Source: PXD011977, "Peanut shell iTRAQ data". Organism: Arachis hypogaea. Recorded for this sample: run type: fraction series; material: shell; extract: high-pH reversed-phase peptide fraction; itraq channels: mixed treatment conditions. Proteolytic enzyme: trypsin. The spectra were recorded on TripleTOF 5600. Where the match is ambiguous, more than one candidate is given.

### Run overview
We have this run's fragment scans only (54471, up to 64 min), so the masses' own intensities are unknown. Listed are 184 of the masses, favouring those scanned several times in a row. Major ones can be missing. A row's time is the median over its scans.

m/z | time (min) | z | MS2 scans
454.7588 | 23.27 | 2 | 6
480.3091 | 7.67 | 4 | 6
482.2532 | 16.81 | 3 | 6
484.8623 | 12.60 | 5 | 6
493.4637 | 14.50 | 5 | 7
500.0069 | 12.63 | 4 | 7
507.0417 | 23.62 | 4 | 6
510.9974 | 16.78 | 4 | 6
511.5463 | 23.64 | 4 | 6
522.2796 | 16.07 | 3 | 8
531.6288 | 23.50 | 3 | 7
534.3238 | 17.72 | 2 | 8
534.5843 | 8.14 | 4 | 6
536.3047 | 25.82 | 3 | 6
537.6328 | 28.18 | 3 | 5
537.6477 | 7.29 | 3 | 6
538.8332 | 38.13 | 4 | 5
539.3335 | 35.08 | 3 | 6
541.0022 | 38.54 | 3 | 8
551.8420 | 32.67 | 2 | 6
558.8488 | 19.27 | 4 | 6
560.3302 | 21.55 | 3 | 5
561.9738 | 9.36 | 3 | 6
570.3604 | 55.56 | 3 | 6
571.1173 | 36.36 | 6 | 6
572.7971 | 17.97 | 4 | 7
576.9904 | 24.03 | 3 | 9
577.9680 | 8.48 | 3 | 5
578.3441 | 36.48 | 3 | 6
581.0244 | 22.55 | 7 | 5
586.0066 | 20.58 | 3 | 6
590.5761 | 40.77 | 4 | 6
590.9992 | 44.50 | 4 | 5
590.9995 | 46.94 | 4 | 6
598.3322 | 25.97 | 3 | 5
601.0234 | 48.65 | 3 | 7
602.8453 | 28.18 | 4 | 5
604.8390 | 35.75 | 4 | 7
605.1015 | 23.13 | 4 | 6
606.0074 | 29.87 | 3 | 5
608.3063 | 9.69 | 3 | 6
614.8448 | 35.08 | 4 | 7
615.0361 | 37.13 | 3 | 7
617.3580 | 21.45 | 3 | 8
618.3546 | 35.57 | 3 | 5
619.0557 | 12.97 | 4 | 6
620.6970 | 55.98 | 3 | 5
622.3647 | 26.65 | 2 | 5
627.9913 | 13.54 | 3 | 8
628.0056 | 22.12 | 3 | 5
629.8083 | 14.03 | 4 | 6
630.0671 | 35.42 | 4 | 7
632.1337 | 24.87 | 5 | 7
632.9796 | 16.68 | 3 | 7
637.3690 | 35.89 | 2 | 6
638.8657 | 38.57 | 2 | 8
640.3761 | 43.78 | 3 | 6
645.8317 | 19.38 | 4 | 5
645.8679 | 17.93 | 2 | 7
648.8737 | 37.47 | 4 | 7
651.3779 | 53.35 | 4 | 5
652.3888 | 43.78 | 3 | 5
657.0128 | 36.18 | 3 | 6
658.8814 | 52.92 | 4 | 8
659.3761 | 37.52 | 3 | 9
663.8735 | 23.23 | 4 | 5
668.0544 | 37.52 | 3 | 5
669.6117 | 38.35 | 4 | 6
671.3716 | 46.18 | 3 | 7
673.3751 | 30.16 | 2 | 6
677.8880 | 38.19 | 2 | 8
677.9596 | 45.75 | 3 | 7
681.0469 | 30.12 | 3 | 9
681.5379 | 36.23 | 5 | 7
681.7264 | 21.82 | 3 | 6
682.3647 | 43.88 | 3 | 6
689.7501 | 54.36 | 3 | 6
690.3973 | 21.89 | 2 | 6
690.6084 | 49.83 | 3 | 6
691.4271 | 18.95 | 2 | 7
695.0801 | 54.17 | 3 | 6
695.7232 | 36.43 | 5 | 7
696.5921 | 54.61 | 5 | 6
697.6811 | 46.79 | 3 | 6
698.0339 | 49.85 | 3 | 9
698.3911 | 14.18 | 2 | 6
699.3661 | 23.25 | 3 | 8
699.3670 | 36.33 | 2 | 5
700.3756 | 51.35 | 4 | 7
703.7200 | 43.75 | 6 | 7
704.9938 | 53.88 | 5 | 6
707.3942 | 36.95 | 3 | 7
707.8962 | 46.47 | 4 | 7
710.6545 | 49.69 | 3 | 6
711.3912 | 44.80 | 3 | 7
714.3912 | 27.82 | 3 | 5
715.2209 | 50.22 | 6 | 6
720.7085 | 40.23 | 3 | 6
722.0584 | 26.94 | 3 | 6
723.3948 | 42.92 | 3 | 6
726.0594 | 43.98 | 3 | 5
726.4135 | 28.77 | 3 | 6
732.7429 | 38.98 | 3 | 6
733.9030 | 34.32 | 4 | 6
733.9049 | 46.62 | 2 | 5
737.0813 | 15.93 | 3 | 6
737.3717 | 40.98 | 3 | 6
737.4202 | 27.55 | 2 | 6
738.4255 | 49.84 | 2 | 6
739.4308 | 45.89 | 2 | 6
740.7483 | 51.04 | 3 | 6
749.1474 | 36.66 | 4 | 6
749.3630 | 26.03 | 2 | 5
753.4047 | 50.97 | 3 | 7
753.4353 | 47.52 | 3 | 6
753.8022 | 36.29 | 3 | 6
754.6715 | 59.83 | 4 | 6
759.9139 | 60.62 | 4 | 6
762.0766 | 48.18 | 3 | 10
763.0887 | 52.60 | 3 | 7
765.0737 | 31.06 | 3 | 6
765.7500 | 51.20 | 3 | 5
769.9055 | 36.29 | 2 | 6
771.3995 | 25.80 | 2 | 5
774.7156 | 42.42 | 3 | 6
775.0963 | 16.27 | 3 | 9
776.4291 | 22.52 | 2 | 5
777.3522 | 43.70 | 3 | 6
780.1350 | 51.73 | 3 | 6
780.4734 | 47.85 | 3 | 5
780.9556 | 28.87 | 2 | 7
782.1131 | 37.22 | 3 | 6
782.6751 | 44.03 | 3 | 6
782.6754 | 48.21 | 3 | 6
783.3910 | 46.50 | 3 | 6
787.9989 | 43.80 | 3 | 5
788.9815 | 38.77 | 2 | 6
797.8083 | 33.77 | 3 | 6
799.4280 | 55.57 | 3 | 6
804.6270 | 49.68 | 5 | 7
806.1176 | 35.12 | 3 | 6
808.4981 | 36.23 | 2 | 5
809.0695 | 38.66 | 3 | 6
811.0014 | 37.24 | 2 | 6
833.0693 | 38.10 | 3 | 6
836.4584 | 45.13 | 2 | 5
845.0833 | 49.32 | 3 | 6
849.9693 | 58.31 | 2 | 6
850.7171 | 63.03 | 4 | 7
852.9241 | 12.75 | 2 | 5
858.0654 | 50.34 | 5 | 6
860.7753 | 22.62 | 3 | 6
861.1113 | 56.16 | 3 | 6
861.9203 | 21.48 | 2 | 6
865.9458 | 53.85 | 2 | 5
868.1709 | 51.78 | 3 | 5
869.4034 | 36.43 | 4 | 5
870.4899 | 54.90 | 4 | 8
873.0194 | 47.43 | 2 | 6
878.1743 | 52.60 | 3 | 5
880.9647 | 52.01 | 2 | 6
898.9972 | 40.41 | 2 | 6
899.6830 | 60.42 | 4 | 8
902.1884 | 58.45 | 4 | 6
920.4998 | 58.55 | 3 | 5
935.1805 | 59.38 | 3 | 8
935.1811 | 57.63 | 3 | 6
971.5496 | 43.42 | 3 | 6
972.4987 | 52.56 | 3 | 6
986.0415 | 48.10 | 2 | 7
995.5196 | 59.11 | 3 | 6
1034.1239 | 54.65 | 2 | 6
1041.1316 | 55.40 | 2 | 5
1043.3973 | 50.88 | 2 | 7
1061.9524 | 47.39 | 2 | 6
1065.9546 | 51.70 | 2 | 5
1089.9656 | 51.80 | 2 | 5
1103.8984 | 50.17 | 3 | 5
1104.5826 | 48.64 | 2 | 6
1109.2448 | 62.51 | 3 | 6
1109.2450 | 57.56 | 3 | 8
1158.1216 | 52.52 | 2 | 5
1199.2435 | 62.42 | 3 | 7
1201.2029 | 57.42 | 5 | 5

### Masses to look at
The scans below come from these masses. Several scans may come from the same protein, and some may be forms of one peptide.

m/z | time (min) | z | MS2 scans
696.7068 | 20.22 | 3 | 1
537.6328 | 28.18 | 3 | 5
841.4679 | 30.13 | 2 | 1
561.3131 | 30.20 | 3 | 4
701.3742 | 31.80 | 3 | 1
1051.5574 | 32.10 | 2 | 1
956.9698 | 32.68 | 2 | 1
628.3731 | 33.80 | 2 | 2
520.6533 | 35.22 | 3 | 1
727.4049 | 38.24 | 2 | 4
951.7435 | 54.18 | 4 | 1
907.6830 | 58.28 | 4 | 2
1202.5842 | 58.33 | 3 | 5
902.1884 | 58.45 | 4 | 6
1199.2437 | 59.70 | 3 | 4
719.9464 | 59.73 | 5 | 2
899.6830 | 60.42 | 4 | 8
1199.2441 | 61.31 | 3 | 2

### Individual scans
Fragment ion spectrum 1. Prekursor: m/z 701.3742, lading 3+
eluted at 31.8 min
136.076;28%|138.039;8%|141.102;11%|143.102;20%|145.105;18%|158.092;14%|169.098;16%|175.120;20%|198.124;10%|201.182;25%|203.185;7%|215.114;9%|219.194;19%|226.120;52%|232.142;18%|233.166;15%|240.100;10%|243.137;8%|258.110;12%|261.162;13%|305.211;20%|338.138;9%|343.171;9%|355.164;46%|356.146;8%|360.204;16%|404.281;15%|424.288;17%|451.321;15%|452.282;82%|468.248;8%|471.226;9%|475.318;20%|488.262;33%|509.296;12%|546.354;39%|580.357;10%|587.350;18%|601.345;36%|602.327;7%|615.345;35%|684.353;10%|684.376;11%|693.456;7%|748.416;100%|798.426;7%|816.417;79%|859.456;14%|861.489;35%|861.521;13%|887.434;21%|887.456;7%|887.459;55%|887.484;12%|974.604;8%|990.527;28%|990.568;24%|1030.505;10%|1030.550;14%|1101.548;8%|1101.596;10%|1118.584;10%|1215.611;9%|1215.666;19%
Interpretation: (itraq8)-FYSNAPQEIFIQQGR, firm
From: Arachin 6 (A1DZF0)
Fragment annotation:
ion	m/z
y1	175.120
y2	232.142
y3	360.204
y4	488.262
y5	601.345
y6	748.416
y7	861.489
y8	990.527
y9	1118.584
y10	1215.666
b1	452.282
b2	615.345
b4	816.417
b5	887.456
y1-NH3	158.092
y2-NH3	215.114
y3-NH3	343.171
y4-NH3	471.226
y9-NH3	1101.548
b3-H2O	684.376
a1	424.288
a2	587.350
int AP-CO	141.102
int AP	169.098
int PQ-CO	198.124
int PQ	226.120
int IF-CO	233.166
int QE-H2O	240.100
int EI	243.137
int QE	258.110
int IF	261.162
int PQE	355.164
int PQEI	468.248
Y immonium	136.076
intact tag	305.211

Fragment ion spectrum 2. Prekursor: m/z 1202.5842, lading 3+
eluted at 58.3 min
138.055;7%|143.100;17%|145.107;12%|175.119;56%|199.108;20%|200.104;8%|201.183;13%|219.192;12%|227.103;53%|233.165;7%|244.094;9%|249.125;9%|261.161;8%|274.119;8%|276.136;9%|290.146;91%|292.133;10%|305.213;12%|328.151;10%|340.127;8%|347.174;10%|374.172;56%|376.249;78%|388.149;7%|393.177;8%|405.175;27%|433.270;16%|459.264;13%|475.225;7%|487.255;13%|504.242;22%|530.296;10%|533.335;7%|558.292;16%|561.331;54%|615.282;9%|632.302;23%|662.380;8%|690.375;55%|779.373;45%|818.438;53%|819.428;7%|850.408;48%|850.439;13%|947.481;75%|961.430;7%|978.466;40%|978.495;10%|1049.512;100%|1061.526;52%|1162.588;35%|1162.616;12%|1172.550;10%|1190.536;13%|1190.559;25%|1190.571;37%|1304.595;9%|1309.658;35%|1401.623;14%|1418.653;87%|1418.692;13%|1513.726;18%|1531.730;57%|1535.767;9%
Interpretation: (itraq8)-AGQEQENEGGNIFSGFTPEFLAQAFQVDDR, firm
From: a variant or close relative of Arachin 6 (A1DZF0)
Fragment annotation:
ion	m/z
y1	175.119
y2	290.146
y3	405.175
y4	504.242
y5	632.302
y6	779.373
y7	850.408
y8	978.466
y9	1049.512
y10	1162.588
y11	1309.658
y13	1535.767
b1	376.249
b2	433.270
b3	561.331
b4	690.375
b5	818.438
b6	947.481
b7	1061.526
b8	1190.559
b10	1304.595
b11	1418.653
b12	1531.730
y3-NH3	388.149
y5-NH3	615.282
y8-NH3	961.430
b8-H2O	1172.550
b11-NH3	1401.623
b12-H2O	1513.726
a3	533.335
a4	662.380
int TP	199.108
int AQ	200.104
int PE	227.103
int IF-CO	233.165
int EN	244.094
int FT	249.125
int IF	261.161
int FSG-H2O	274.119
int FQ	276.136
int FSG	292.133
int TPE	328.151
int QAF	347.174
int PEF	374.172
int SGFT	393.177
int PEFL	487.255
int PEFLA	558.292
intact tag	305.213

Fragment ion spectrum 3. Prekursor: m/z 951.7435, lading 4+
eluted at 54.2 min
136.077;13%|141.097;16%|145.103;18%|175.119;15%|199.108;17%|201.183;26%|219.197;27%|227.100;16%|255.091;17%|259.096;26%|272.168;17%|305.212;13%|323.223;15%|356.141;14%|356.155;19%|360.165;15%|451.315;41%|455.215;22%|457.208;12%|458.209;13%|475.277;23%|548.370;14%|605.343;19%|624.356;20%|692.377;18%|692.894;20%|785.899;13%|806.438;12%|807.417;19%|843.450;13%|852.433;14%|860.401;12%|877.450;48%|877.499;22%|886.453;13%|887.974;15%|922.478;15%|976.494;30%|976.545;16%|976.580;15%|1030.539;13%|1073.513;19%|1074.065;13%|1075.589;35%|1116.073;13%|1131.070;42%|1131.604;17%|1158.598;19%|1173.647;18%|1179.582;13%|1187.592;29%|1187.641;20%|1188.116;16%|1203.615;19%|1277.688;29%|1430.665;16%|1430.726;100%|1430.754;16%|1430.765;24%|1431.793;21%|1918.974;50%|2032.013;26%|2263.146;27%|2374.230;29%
Interpretation: (itraq8)-TDSRPSIAN(deam)LAGEN(deam)SVIDNLPEEVVANSYGLPR, tentative; (itraq8)-TDSRPSIAN(deam)LAGENSVIDN(deam)LPEEVVANSYGLPR, speculative; (itraq8)-TDSRPSIANLAGEN(deam)SVIDN(deam)LPEEVVANSYGLPR, speculative
From: a variant or close relative of Arachin 6 (A1DZF0), if the peptide is right
Fragment annotation (top candidate):
ion	m/z
y1	175.119
y2	272.168
y5	605.343
y6	692.377
y8	877.450
y10	1075.589
y13	1430.726
b11	1431.793
b16	1918.974
b17	2032.013
b19(2+)	1131.070
b20	2374.230
b20(2+)	1187.592
b5-H2O	843.450
int PEEV	455.215
Y immonium	136.077
intact tag	305.212

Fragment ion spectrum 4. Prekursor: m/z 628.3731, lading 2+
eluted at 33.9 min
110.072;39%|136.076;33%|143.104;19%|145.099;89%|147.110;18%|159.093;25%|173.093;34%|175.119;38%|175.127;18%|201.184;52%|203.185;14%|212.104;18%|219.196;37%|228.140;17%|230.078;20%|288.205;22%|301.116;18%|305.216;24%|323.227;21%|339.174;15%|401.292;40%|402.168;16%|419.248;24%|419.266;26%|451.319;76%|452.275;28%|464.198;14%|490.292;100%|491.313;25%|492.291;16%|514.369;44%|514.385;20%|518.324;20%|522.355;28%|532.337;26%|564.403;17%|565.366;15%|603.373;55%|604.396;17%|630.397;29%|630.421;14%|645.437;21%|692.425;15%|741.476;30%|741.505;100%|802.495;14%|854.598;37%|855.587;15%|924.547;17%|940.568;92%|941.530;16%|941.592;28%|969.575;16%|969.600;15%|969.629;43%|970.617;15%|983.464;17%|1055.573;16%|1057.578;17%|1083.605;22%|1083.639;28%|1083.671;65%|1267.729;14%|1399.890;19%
Interpretation: TANDLNLLILR, firm
From: a variant or close relative of Arachin 6 (A1DZF0)
Fragment annotation:
ion	m/z
y1	175.119
y2	288.205
y3	401.292
y4	514.369
y6	741.505
y7	854.598
y8	969.600
y9	1083.639
b2	173.093
b4	402.168
a2	145.099
int AND	301.116

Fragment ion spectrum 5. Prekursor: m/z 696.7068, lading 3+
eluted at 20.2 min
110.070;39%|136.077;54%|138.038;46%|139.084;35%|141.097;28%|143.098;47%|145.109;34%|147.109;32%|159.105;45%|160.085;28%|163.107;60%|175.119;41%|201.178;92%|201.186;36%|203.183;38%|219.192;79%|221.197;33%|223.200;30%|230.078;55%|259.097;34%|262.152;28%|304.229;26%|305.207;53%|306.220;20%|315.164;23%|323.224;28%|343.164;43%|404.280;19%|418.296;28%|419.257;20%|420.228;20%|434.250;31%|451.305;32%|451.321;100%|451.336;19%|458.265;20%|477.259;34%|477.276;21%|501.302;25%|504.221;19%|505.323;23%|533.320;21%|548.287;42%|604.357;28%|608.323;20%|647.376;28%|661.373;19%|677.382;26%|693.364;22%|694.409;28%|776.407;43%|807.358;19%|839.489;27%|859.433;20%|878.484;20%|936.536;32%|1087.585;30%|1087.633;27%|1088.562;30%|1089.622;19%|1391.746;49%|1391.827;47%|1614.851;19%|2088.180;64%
Interpretation: (itraq8)-GN(deam)GIEETIC(cam)TASVK(itraq8), speculative
From: a variant or close relative of Arachin 6 (A1DZF0), if the peptide is right
Fragment annotation:
ion	m/z
y1	451.321
b2	477.259
b4	647.376
b5	776.407

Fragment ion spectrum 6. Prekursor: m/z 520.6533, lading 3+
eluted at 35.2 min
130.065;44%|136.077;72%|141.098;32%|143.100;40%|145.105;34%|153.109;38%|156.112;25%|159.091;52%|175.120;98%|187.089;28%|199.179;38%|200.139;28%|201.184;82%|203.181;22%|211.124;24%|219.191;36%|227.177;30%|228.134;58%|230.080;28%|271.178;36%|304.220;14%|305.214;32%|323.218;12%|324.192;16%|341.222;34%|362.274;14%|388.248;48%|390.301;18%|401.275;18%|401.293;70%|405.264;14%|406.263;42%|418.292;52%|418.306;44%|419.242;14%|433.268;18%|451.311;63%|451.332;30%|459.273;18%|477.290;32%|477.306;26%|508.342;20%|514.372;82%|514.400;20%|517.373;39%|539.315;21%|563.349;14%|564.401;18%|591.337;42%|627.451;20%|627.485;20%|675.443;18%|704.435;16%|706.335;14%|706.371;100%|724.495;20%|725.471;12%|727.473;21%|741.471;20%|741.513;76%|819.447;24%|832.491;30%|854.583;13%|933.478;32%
Relative to scan 4, this peptide measures about 304.21 Da heavier. Shared peaks include scan 4's y1, y3, y4 and y7. Moved by the same mass: that scan's b2 to 477.290, b4 to 706.371.
Interpretation: (itraq8)-TANDLNLLILR, firm
From: a variant or close relative of Arachin 6 (A1DZF0)
Fragment annotation:
ion	m/z
y1	175.120
y3	401.293
y4	514.372
y5	627.451
y7	854.583
b1	406.263
b2	477.290
b3	591.337
b4	706.371
b5	819.447
b6	933.478
y2-NH3	271.178
a3	563.349
intact tag	305.214

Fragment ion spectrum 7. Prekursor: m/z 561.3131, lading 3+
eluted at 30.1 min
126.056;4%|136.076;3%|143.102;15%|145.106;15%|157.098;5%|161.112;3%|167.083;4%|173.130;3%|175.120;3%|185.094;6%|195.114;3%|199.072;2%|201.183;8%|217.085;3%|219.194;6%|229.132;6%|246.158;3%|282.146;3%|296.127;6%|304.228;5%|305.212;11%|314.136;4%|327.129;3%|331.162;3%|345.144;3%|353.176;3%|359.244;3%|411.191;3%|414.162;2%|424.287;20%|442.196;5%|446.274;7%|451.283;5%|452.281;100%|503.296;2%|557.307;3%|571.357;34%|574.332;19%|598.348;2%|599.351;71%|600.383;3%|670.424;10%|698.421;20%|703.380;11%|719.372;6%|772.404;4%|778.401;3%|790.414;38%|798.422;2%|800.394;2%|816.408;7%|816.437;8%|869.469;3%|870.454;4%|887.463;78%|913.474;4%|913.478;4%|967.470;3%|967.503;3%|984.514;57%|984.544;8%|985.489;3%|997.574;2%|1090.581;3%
Interpretation: (itraq8)-FFVPPSEQSLRA, firm
From: a variant or close relative of Arachin 6 (A1DZF0)
Fragment annotation:
ion	m/z
y2	246.158
y3	359.244
y4	446.274
y5	574.332
y6	703.380
y7	790.414
y8	887.463
y9	984.514
b1	452.281
b2	599.351
b3	698.421
y2-NH3	229.132
y5-NH3	557.307
y7-H2O	772.404
b7-H2O	1090.581
a1	424.287
a2	571.357
a3	670.424
int PS-CO	157.098
int PS-H2O	167.083
int PS	185.094
int PP	195.114
int SE-H2O	199.072
int SE	217.085
int PPS	282.146
int PSE-H2O	296.127
int PSE	314.136
int SEQ-H2O	327.129
int SEQ	345.144
int PPSE	411.191
int PSEQ	442.196
intact tag	305.212

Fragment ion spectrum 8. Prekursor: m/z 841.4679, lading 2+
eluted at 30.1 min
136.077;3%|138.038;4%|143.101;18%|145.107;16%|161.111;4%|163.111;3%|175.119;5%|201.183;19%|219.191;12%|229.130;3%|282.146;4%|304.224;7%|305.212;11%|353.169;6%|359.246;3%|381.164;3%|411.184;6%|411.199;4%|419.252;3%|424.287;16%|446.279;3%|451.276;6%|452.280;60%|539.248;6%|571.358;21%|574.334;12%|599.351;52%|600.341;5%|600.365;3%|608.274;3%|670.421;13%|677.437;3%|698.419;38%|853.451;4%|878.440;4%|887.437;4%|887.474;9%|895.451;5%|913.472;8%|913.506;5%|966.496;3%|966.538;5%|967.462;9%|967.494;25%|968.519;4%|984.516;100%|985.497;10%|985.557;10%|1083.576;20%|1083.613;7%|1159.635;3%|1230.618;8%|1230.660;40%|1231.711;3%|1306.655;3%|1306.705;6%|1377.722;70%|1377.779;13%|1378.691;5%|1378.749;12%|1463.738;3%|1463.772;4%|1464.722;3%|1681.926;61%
Same neutral mass as scan 7, at another charge and at about the same time. The peaks in common include that scan's b1, b2, b3, y3, y4, y5, y8 and y9.
Interpretation: (itraq8)-FFVPPSEQSLRA, firm
From: a variant or close relative of Arachin 6 (A1DZF0)
Fragment annotation:
ion	m/z
y3	359.246
y4	446.279
y5	574.334
y8	887.474
y9	984.516
y10	1083.576
y11	1230.660
b1	452.280
b2	599.351
b3	698.419
y2-NH3	229.130
y9-H2O	966.496
y9-NH3	967.494
b9-NH3	1306.655
a1	424.287
a2	571.358
a3	670.421
precursor	1681.926
int PPS	282.146
int PPSEQ	539.248
intact tag	305.212

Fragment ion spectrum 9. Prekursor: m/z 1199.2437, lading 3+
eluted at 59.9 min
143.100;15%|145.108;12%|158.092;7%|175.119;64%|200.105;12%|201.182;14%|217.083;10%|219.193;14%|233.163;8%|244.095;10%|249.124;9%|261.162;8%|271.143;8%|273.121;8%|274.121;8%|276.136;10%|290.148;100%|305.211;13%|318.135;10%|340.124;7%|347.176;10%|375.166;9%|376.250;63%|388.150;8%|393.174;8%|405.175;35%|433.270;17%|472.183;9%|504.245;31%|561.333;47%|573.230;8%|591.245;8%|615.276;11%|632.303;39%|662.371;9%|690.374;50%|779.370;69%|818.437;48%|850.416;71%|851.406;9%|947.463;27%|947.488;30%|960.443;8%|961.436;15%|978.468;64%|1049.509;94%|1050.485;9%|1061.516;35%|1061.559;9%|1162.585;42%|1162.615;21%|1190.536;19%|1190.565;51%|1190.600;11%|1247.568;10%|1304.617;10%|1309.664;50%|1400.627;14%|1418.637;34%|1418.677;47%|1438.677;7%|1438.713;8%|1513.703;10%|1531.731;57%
Interpretation: (itraq8)-AGQEQENEGGNIFSGFTSEFLAQAFQVDDR, firm
From: Arachin 6 (A1DZF0)
Fragment annotation:
ion	m/z
y1	175.119
y2	290.148
y3	405.175
y4	504.245
y5	632.303
y6	779.370
y7	850.416
y8	978.468
y9	1049.509
y10	1162.585
y11	1309.664
y12	1438.713
b1	376.250
b2	433.270
b3	561.333
b4	690.374
b5	818.437
b6	947.463
b7	1061.516
b8	1190.565
b9	1247.568
b10	1304.617
b11	1418.637
b12	1531.731
y1-NH3	158.092
y2-NH3	273.121
y3-NH3	388.150
y5-NH3	615.276
y8-H2O	960.443
y8-NH3	961.436
b11-H2O	1400.627
b12-H2O	1513.703
int AQ	200.105
int SE	217.083
int EN	244.095
int FT	249.124
int IF	261.162
int AQA	271.143
int FQ	276.136
int QAF	347.176
intact tag	305.211

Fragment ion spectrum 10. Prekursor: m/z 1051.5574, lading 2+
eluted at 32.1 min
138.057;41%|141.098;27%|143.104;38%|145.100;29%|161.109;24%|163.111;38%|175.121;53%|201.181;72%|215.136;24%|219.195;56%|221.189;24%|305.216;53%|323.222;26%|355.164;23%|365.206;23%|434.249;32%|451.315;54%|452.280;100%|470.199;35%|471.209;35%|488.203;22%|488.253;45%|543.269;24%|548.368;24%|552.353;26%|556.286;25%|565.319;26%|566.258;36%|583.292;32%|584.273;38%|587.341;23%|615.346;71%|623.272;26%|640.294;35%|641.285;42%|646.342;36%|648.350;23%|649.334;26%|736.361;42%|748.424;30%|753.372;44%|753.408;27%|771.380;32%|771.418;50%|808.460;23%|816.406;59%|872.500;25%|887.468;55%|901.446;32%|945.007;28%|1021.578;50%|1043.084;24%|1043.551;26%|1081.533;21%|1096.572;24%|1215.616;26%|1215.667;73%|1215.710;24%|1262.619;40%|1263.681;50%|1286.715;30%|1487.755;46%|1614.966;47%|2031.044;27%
The same neutral mass as scan 1, in a different charge state and at about the same time. Recurring here: scan 1's b1, b2, b4, b5, y1, y4, y6 and y10.
Interpretation: (itraq8)-FYSNAPQEIFIQQGR, firm
From: Arachin 6 (A1DZF0)
Fragment annotation:
ion	m/z
y1	175.121
y4	488.253
y6	748.424
y10	1215.667
y13	1487.755
b1	452.280
b2	615.346
b4	816.406
b5	887.468
a2	587.341
int PQE	355.164
intact tag	305.216

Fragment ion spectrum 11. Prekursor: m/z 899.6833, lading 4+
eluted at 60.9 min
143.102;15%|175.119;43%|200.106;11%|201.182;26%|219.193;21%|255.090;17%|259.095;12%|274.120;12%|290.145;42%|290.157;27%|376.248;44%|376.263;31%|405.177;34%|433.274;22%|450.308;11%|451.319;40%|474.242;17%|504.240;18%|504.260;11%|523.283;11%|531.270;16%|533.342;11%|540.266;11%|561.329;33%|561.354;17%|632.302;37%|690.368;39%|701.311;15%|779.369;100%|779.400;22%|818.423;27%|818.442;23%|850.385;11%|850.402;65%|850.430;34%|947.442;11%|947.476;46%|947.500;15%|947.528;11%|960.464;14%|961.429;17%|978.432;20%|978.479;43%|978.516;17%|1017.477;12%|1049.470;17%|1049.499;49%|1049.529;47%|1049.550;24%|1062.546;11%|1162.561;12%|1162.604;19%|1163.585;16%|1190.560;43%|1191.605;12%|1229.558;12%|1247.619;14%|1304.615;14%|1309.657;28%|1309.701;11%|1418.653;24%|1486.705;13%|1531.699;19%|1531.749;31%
The same neutral mass as scan 9, in a different charge state. Recurring here: scan 9's y4, y5, y6, y7, y8, y9, y10 and y11.
Interpretation: (itraq8)-AGQEQENEGGNIFSGFTSEFLAQAFQVDDR, firm
From: Arachin 6 (A1DZF0)
Fragment annotation:
ion	m/z
y1	175.119
y2	290.145
y3	405.177
y4	504.240
y5	632.302
y6	779.369
y7	850.402
y8	978.479
y9	1049.499
y10	1162.604
y11	1309.657
b1	376.248
b2	433.274
b3	561.329
b4	690.368
b5	818.423
b6	947.476
b8	1190.560
b10	1304.615
b11	1418.653
b12	1531.749
y8-H2O	960.464
y8-NH3	961.429
b9-H2O	1229.558
a3	533.342
a8	1162.561

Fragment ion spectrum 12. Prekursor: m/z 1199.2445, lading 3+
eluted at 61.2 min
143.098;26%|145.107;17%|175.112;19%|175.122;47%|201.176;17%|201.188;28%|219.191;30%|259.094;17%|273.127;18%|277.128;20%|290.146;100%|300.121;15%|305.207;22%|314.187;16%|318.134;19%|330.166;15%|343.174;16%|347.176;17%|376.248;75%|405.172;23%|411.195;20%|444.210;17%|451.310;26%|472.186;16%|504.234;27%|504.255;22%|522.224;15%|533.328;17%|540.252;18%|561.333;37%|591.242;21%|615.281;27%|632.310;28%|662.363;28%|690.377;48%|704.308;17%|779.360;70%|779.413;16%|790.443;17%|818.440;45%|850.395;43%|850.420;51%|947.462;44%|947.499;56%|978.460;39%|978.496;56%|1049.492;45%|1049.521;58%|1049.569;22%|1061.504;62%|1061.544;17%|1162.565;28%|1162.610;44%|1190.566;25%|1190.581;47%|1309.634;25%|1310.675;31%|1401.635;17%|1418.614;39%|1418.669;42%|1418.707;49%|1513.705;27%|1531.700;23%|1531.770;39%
Same precursor as scan 9. Recurring here: that scan's y2, y3, y4, y5, y6, y8, y9 and y10.
Interpretation: (itraq8)-AGQEQENEGGNIFSGFTSEFLAQAFQVDDR, firm
From: Arachin 6 (A1DZF0)
Fragment annotation:
ion	m/z
y1	175.122
y2	290.146
y3	405.172
y4	504.234
y5	632.310
y6	779.360
y7	850.395
y8	978.460
y9	1049.492
y10	1162.565
y11	1309.634
b1	376.248
b3	561.333
b4	690.377
b5	818.440
b6	947.462
b7	1061.504
b8	1190.566
b11	1418.669
b12	1531.700
y5-NH3	615.281
b11-NH3	1401.635
b12-H2O	1513.705
a3	533.328

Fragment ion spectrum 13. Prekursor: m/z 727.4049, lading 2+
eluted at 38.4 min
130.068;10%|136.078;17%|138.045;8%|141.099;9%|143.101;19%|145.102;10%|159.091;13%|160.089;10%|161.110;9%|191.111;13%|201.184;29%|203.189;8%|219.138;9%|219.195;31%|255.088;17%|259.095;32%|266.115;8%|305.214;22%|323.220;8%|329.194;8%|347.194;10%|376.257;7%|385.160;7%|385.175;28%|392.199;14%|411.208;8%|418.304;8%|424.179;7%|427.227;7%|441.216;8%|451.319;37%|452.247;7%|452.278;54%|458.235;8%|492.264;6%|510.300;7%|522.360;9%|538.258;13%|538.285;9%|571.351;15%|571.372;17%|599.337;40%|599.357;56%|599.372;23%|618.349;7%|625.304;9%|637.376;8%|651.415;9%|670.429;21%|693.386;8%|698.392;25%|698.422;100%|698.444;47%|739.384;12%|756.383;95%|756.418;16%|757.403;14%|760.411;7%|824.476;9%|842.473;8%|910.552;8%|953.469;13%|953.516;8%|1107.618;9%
Interpretation: (itraq8)-FFVPPSQQSL, good
From: a variant or close relative of Arachin 6 (A1DZF0)
Fragment annotation:
ion	m/z
y2	219.138
y3	347.194
y7	756.383
b1	452.278
b2	599.357
b3	698.422
b7	1107.618
a2	571.351
a3	670.429
intact tag	305.214

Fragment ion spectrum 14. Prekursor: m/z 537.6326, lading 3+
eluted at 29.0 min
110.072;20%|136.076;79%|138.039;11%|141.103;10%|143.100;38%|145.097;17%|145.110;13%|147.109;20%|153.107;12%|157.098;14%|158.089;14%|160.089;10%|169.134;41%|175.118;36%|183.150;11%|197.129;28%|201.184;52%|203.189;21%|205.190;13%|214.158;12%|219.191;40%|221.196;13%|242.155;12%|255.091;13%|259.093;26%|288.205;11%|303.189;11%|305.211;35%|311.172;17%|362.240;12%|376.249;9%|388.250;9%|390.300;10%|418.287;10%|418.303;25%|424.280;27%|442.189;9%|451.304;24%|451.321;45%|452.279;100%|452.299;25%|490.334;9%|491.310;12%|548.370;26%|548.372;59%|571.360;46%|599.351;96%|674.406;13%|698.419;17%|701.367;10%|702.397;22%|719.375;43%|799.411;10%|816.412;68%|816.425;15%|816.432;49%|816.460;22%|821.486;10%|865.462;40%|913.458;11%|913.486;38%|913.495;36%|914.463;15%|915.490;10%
Relative to scan 7, this peptide measures about 71.04 Da lighter. The peaks in common include that scan's b1, b2 and b3. Shifted by that mass: scan 7's y2 to 175.118 (y1 here), y3 to 288.205 (y2 here), y7 to 719.375 (y6 here), y8 to 816.425 (y7 here), y9 to 913.486 (y8 here).
Interpretation: (itraq8)-FFVPPSEQSLR, firm
From: a variant or close relative of Arachin 6 (A1DZF0)
Fragment annotation:
ion	m/z
y1	175.118
y2	288.205
y6	719.375
y7	816.425
y8	913.486
b1	452.279
b2	599.351
b3	698.419
y6-H2O	701.367
a1	424.280
a2	571.360

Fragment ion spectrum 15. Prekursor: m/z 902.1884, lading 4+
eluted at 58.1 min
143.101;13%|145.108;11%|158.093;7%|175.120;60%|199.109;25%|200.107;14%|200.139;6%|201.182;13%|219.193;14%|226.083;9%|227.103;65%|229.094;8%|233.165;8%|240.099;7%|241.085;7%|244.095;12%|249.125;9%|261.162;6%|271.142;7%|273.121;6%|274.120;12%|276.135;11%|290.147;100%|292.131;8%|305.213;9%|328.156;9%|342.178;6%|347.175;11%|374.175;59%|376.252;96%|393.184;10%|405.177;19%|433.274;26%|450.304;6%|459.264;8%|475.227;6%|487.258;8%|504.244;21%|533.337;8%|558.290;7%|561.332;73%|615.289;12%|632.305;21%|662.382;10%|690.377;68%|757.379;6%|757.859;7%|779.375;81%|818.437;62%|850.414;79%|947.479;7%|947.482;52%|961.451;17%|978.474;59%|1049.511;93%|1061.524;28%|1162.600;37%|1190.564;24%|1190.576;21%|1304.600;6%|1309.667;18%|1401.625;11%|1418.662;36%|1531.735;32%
Same neutral mass as scan 2, at another charge and at about the same time. The peaks in common include scan 2's y4, y5, y6, y7, y8, y9, y10 and y11.
Interpretation: (itraq8)-AGQEQENEGGNIFSGFTPEFLAQAFQVDDR, firm
From: a variant or close relative of Arachin 6 (A1DZF0)
Fragment annotation:
ion	m/z
y1	175.120
y2	290.147
y3	405.177
y4	504.244
y5	632.305
y6	779.375
y7	850.414
y8	978.474
y9	1049.511
y10	1162.600
y11	1309.667
b1	376.252
b2	433.274
b3	561.332
b4	690.377
b5	818.437
b6	947.479
b7	1061.524
b8	1190.564
b10	1304.600
b11	1418.662
b12	1531.735
y1-NH3	158.093
y2-NH3	273.121
y8-NH3	961.451
b11-NH3	1401.625
a3	533.337
a4	662.382
int TP	199.109
int EN-H2O	226.083
int PE	227.103
int GGN	229.094
int IF-CO	233.165
int EN	244.095
int FT	249.125
int IF	261.162
int AQA	271.142
int FSG-H2O	274.120
int FQ	276.135
int FSG	292.131
int GGNI	342.178
int QAF	347.175
int PEF	374.175
int PEFL	487.258
intact tag	305.213

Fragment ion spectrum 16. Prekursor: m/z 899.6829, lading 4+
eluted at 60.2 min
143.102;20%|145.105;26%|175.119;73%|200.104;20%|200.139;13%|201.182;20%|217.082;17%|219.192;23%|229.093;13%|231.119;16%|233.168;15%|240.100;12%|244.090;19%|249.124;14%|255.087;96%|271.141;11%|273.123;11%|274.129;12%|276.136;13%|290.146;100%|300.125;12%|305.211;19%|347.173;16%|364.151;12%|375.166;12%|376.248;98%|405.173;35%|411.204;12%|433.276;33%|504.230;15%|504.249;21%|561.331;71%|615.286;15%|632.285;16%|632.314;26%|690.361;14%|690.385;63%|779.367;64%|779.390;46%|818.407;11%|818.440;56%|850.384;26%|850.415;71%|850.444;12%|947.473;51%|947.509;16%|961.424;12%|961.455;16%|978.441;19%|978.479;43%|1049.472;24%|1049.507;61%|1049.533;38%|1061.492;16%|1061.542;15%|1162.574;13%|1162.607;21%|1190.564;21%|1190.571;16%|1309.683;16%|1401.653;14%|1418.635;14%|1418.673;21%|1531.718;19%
Same precursor as scan 11. The peaks in common include that scan's y1, y2, y3, y4, y6, y7, y8 and y9.
Interpretation: (itraq8)-AGQEQENEGGNIFSGFTSEFLAQAFQVDDR, firm
From: Arachin 6 (A1DZF0)
Fragment annotation:
ion	m/z
y1	175.119
y2	290.146
y3	405.173
y4	504.249
y6	779.367
y7	850.415
y8	978.479
y9	1049.507
y10	1162.574
b1	376.248
b2	433.276
b3	561.331
b4	690.361
b5	818.440
b6	947.473
b8	1190.564
b11	1418.635
b12	1531.718
y2-NH3	273.123
y8-NH3	961.424
int AQ	200.104
int SE	217.082
int GGN	229.093
int FT	249.124
int AQA	271.141
int FQ	276.136
int QAF	347.173
int SEF	364.151
intact tag	305.211

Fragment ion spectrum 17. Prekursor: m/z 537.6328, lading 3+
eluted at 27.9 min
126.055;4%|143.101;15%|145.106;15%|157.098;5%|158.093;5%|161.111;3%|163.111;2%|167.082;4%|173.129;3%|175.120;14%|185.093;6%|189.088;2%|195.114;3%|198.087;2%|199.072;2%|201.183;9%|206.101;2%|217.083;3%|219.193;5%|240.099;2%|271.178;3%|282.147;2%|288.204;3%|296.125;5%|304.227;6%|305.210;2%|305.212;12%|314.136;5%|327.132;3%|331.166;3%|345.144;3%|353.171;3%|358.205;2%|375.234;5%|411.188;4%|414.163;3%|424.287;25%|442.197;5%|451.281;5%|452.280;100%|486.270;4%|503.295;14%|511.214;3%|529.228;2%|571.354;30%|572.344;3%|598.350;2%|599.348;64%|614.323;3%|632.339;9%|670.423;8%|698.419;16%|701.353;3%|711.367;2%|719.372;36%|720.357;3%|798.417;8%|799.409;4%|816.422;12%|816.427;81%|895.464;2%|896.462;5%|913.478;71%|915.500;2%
Same precursor as scan 14. Recurring here: that scan's b1, b2, b3, y1, y2, y6, y7 and y8.
Interpretation: (itraq8)-FFVPPSEQSLR, firm
From: a variant or close relative of Arachin 6 (A1DZF0)
Fragment annotation:
ion	m/z
y1	175.120
y2	288.204
y3	375.234
y4	503.295
y5	632.339
y6	719.372
y7	816.422
y8	913.478
b1	452.280
b2	599.348
b3	698.419
y1-NH3	158.093
y2-NH3	271.178
y3-NH3	358.205
y4-NH3	486.270
y5-H2O	614.323
y6-H2O	701.353
y7-H2O	798.417
y7-NH3	799.409
y8-H2O	895.464
y8-NH3	896.462
a1	424.287
a2	571.354
a3	670.423
int PS-CO	157.098
int PS-H2O	167.082
int PS	185.093
int SE-CO	189.088
int PP	195.114
int SE-H2O	199.072
int SE	217.083
int PPS	282.147
int PSE-H2O	296.125
int PSE	314.136
int SEQ-H2O	327.132
int SEQ	345.144
int PPSE	411.188
int PSEQ	442.197
int PSEQS	529.228
intact tag	305.212

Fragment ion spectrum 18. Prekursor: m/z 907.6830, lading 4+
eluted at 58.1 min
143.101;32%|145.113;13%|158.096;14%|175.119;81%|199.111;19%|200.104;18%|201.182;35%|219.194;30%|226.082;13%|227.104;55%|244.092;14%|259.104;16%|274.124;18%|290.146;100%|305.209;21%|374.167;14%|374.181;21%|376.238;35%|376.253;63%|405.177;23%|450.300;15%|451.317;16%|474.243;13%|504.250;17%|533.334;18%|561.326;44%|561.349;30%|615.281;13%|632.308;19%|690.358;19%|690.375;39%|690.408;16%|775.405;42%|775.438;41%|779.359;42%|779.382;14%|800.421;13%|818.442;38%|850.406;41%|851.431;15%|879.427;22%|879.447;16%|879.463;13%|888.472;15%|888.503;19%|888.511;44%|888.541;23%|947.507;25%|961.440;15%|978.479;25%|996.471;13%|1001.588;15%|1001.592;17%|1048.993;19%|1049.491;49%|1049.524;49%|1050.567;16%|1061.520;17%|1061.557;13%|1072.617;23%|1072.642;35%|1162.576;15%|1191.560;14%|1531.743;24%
Against scan 2, the neutral mass is about 21.97 Da heavier. Recurring here: that scan's y3, y4, y5, y6, y7, y8, y9 and y10.
Interpretation: (itraq8)-AGQEQENEGGNIFSGFTPEFLAQAFQVDDR and a sodium ion in place of a proton (+21.982 Da), position not fixed by the fragments, good
From: a variant or close relative of Arachin 6 (A1DZF0)
Fragment annotation:
ion	m/z
y1	175.119
y2	290.146
y3	405.177
y4	504.250
y5	632.308
y6	779.359
y7	850.406
y8	978.479
y9	1049.491
y10	1162.576
y18(2+)	1048.993
b1	376.253
b3	561.326
b4	690.375
b5	818.442
b7	1061.520
b12	1531.743
y5-NH3	615.281
y8-NH3	961.440
b5-H2O	800.421
a3	533.334
int AQ	200.104
int EN-H2O	226.082
int EN	244.092

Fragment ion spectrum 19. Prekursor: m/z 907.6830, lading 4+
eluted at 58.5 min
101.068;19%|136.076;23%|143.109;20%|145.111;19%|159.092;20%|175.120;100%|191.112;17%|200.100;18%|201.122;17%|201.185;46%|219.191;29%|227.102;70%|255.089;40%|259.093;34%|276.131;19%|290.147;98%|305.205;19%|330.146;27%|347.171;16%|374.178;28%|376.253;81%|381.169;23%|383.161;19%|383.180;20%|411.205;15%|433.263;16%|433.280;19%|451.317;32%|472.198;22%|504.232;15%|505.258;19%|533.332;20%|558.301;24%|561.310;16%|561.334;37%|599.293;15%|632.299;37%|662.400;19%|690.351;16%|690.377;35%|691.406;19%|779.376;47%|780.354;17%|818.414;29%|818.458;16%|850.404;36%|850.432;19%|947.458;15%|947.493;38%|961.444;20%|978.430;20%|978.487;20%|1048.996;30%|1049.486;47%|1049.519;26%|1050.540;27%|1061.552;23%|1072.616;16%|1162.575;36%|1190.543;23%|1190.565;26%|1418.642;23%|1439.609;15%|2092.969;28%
Same precursor as scan 18 and at about the same time. The peaks in common include scan 18's y2, y5, y6, y7, y8, y9, y10 and y18(2+).
Interpretation: (itraq8)-AGQEQENEGGNIFSGFTPEFLAQAFQVDDR with a sodium ion in place of a proton (+21.982 Da); the site is not settled, good
From: a variant or close relative of Arachin 6 (A1DZF0)
Fragment annotation:
ion	m/z
y1	175.120
y2	290.147
y4	504.232
y5	632.299
y6	779.376
y7	850.404
y8	978.487
y9	1049.486
y10	1162.575
y18(2+)	1048.996
b1	376.253
b2	433.280
b3	561.334
b4	690.377
b6	947.458
b8	1190.565
b11	1418.642
y8-NH3	961.444
a3	533.332
int QAF	347.171

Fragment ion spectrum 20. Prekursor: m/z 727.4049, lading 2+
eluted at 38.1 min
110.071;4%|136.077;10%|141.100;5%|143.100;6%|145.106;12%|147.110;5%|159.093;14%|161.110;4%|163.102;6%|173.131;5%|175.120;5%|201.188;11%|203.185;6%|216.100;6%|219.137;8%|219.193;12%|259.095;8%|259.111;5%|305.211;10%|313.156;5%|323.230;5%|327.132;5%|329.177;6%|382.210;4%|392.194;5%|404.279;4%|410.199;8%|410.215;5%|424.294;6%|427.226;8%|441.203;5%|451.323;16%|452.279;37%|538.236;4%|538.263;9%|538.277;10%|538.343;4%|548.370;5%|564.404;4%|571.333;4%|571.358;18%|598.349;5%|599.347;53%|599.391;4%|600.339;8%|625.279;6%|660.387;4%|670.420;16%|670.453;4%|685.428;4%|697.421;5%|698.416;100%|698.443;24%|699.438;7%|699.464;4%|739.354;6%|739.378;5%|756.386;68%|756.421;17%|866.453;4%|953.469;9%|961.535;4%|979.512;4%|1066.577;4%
Interpretation: (itraq8)-FFVPPSQQSL, speculative
From: a variant or close relative of Arachin 6 (A1DZF0), if the peptide is right
Fragment annotation:
ion	m/z
y7	756.386
b1	452.279
b2	599.347
b3	698.416
y3-H2O	329.177
y7-NH3	739.354
b6-H2O	961.535
a2	571.358
a3	670.420
int PPSQ	410.199
int PPSQQ	538.263
intact tag	305.211

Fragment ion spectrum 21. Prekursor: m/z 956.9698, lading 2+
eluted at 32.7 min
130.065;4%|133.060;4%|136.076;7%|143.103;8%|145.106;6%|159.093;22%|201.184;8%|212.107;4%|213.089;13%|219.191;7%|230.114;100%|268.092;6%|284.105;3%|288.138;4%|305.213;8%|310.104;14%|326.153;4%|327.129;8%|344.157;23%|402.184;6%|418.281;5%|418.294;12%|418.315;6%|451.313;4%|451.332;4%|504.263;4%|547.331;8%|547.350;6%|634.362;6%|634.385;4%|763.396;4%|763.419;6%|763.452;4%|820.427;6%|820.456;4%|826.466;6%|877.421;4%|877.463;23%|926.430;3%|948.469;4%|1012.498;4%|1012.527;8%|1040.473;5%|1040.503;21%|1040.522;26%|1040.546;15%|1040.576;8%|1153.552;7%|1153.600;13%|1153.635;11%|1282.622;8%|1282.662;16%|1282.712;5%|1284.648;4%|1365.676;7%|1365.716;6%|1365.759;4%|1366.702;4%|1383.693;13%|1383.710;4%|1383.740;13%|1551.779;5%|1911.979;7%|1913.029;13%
Interpretation: (itraq8)-IESEGGYIETWNPN, tentative; (itraq8)-LESEGGYIETWNPN, tentative
From: Arachin 6 (A1DZF0)
Fragment annotation (top candidate):
ion	m/z
y1	133.060
y2	230.114
y3	344.157
b1	418.294
b2	547.331
b3	634.362
b4	763.419
b5	820.427
b6	877.463
b7	1040.522
b8	1153.600
b9	1282.662
b10	1383.693
y2-NH3	213.089
y3-NH3	327.129
b10-H2O	1365.676
b11-H2O	1551.779
a7	1012.527
precursor-NH3(2+)	948.469
Y immonium	136.076
W immonium	159.093
intact tag	305.213

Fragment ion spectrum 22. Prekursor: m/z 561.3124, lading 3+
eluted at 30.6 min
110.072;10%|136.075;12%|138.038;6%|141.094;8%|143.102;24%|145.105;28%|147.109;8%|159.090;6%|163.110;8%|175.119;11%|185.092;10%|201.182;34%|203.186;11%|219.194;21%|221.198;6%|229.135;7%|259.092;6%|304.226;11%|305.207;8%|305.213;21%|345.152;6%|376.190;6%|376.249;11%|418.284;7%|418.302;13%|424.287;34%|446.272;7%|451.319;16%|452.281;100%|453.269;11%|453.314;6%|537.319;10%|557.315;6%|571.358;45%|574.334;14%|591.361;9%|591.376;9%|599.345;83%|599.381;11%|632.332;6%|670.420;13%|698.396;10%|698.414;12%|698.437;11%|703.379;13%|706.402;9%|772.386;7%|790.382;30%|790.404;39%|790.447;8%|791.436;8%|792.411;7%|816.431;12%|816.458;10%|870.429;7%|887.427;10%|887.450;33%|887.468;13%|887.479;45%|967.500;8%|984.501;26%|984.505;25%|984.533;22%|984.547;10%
The same precursor as scan 7. The peaks in common include scan 7's b2, b3, y4, y5, y6, y7, y8 and y9.
Interpretation: (itraq8)-FFVPPSEQSLRA, firm
From: a variant or close relative of Arachin 6 (A1DZF0)
Fragment annotation:
ion	m/z
y4	446.272
y5	574.334
y6	703.379
y7	790.404
y8	887.450
y9	984.505
b1	452.281
b2	599.345
b3	698.414
y5-NH3	557.315
y7-H2O	772.386
y8-NH3	870.429
y9-NH3	967.500
a1	424.287
a2	571.358
a3	670.420
int PS	185.092
intact tag	305.213

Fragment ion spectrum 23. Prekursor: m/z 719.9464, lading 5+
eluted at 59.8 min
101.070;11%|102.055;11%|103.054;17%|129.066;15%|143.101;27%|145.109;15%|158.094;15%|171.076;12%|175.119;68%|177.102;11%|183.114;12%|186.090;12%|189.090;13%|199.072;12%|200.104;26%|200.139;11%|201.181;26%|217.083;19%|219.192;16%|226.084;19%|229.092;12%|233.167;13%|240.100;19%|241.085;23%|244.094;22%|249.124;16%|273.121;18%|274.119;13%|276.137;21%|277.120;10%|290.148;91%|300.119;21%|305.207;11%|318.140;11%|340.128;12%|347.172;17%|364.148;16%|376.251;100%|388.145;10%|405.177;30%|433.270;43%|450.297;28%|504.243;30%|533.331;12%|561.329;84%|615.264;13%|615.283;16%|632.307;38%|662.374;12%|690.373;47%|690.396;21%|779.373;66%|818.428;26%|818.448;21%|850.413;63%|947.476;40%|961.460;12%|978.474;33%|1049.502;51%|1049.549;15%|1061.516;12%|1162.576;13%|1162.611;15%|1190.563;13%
The same neutral mass as scan 16, in a different charge state and at about the same time. The peaks in common include that scan's y2, y3, y4, y6, y7, y8, y9 and y10.
Interpretation: (itraq8)-AGQEQENEGGNIFSGFTSEFLAQAFQVDDR, firm
From: Arachin 6 (A1DZF0)
Fragment annotation:
ion	m/z
y1	175.119
y2	290.148
y3	405.177
y4	504.243
y5	632.307
y6	779.373
y7	850.413
y8	978.474
y9	1049.502
y10	1162.576
b1	376.251
b2	433.270
b3	561.329
b4	690.373
b5	818.428
b6	947.476
b7	1061.516
b8	1190.563
y1-NH3	158.094
y2-NH3	273.121
y3-NH3	388.145
y5-NH3	615.283
a3	533.331
int SE-H2O	199.072
int AQ	200.104
int SE	217.083
int EN-H2O	226.084
int GGN	229.092
int EN	244.094
int FT	249.124
int FQ	276.137
int EF	277.120
int QAF	347.172
int SEF	364.148
Q immonium	101.070
E immonium	102.055

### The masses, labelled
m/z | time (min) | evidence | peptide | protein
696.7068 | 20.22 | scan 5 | (itraq8)-GN(deam)GIEETIC(cam)TASVK(itraq8) (only a guess) | a variant or close relative of Arachin 6 (A1DZF0), if the peptide is right
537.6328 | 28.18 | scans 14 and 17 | (itraq8)-FFVPPSEQSLR | a variant or close relative of Arachin 6 (A1DZF0)
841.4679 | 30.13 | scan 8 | (itraq8)-FFVPPSEQSLRA | a variant or close relative of Arachin 6 (A1DZF0)
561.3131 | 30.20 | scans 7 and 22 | (itraq8)-FFVPPSEQSLRA | a variant or close relative of Arachin 6 (A1DZF0)
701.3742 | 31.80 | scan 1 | (itraq8)-FYSNAPQEIFIQQGR | Arachin 6 (A1DZF0)
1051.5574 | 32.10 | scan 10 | (itraq8)-FYSNAPQEIFIQQGR | Arachin 6 (A1DZF0)
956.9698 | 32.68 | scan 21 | (itraq8)-IESEGGYIETWNPN (I or L uncertain) | Arachin 6 (A1DZF0)
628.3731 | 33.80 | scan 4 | TANDLNLLILR | a variant or close relative of Arachin 6 (A1DZF0)
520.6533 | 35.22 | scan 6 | (itraq8)-TANDLNLLILR | a variant or close relative of Arachin 6 (A1DZF0)
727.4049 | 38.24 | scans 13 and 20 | (itraq8)-FFVPPSQQSL | a variant or close relative of Arachin 6 (A1DZF0)
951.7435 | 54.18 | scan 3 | (itraq8)-TDSRPSIAN(deam)LAGEN(deam)SVIDNLPEEVVANSYGLPR (only a guess) | a variant or close relative of Arachin 6 (A1DZF0), if the peptide is right
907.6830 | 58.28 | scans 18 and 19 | (itraq8)-AGQEQENEGGNIFSGFTPEFLAQAFQVDDR plus a sodium ion in place of a proton (+21.982 Da), site not determined | a variant or close relative of Arachin 6 (A1DZF0)
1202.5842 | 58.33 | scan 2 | (itraq8)-AGQEQENEGGNIFSGFTPEFLAQAFQVDDR | a variant or close relative of Arachin 6 (A1DZF0)
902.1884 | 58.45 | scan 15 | (itraq8)-AGQEQENEGGNIFSGFTPEFLAQAFQVDDR | a variant or close relative of Arachin 6 (A1DZF0)
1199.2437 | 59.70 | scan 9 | (itraq8)-AGQEQENEGGNIFSGFTSEFLAQAFQVDDR | Arachin 6 (A1DZF0)
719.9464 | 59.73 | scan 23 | (itraq8)-AGQEQENEGGNIFSGFTSEFLAQAFQVDDR | Arachin 6 (A1DZF0)
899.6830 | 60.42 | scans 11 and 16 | (itraq8)-AGQEQENEGGNIFSGFTSEFLAQAFQVDDR | Arachin 6 (A1DZF0)
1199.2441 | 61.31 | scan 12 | (itraq8)-AGQEQENEGGNIFSGFTSEFLAQAFQVDDR | Arachin 6 (A1DZF0)

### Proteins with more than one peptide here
- Scans 1, 2, 4, 6, 7, 8, 9, 10, 11, 12, 13, 14, 15, 16, 17, 18, 19, 21, 22 and 23: 8 peptides of Arachin 6 (A1DZF0) or of its close relatives. Scans 3, 5 and 20 may belong here too.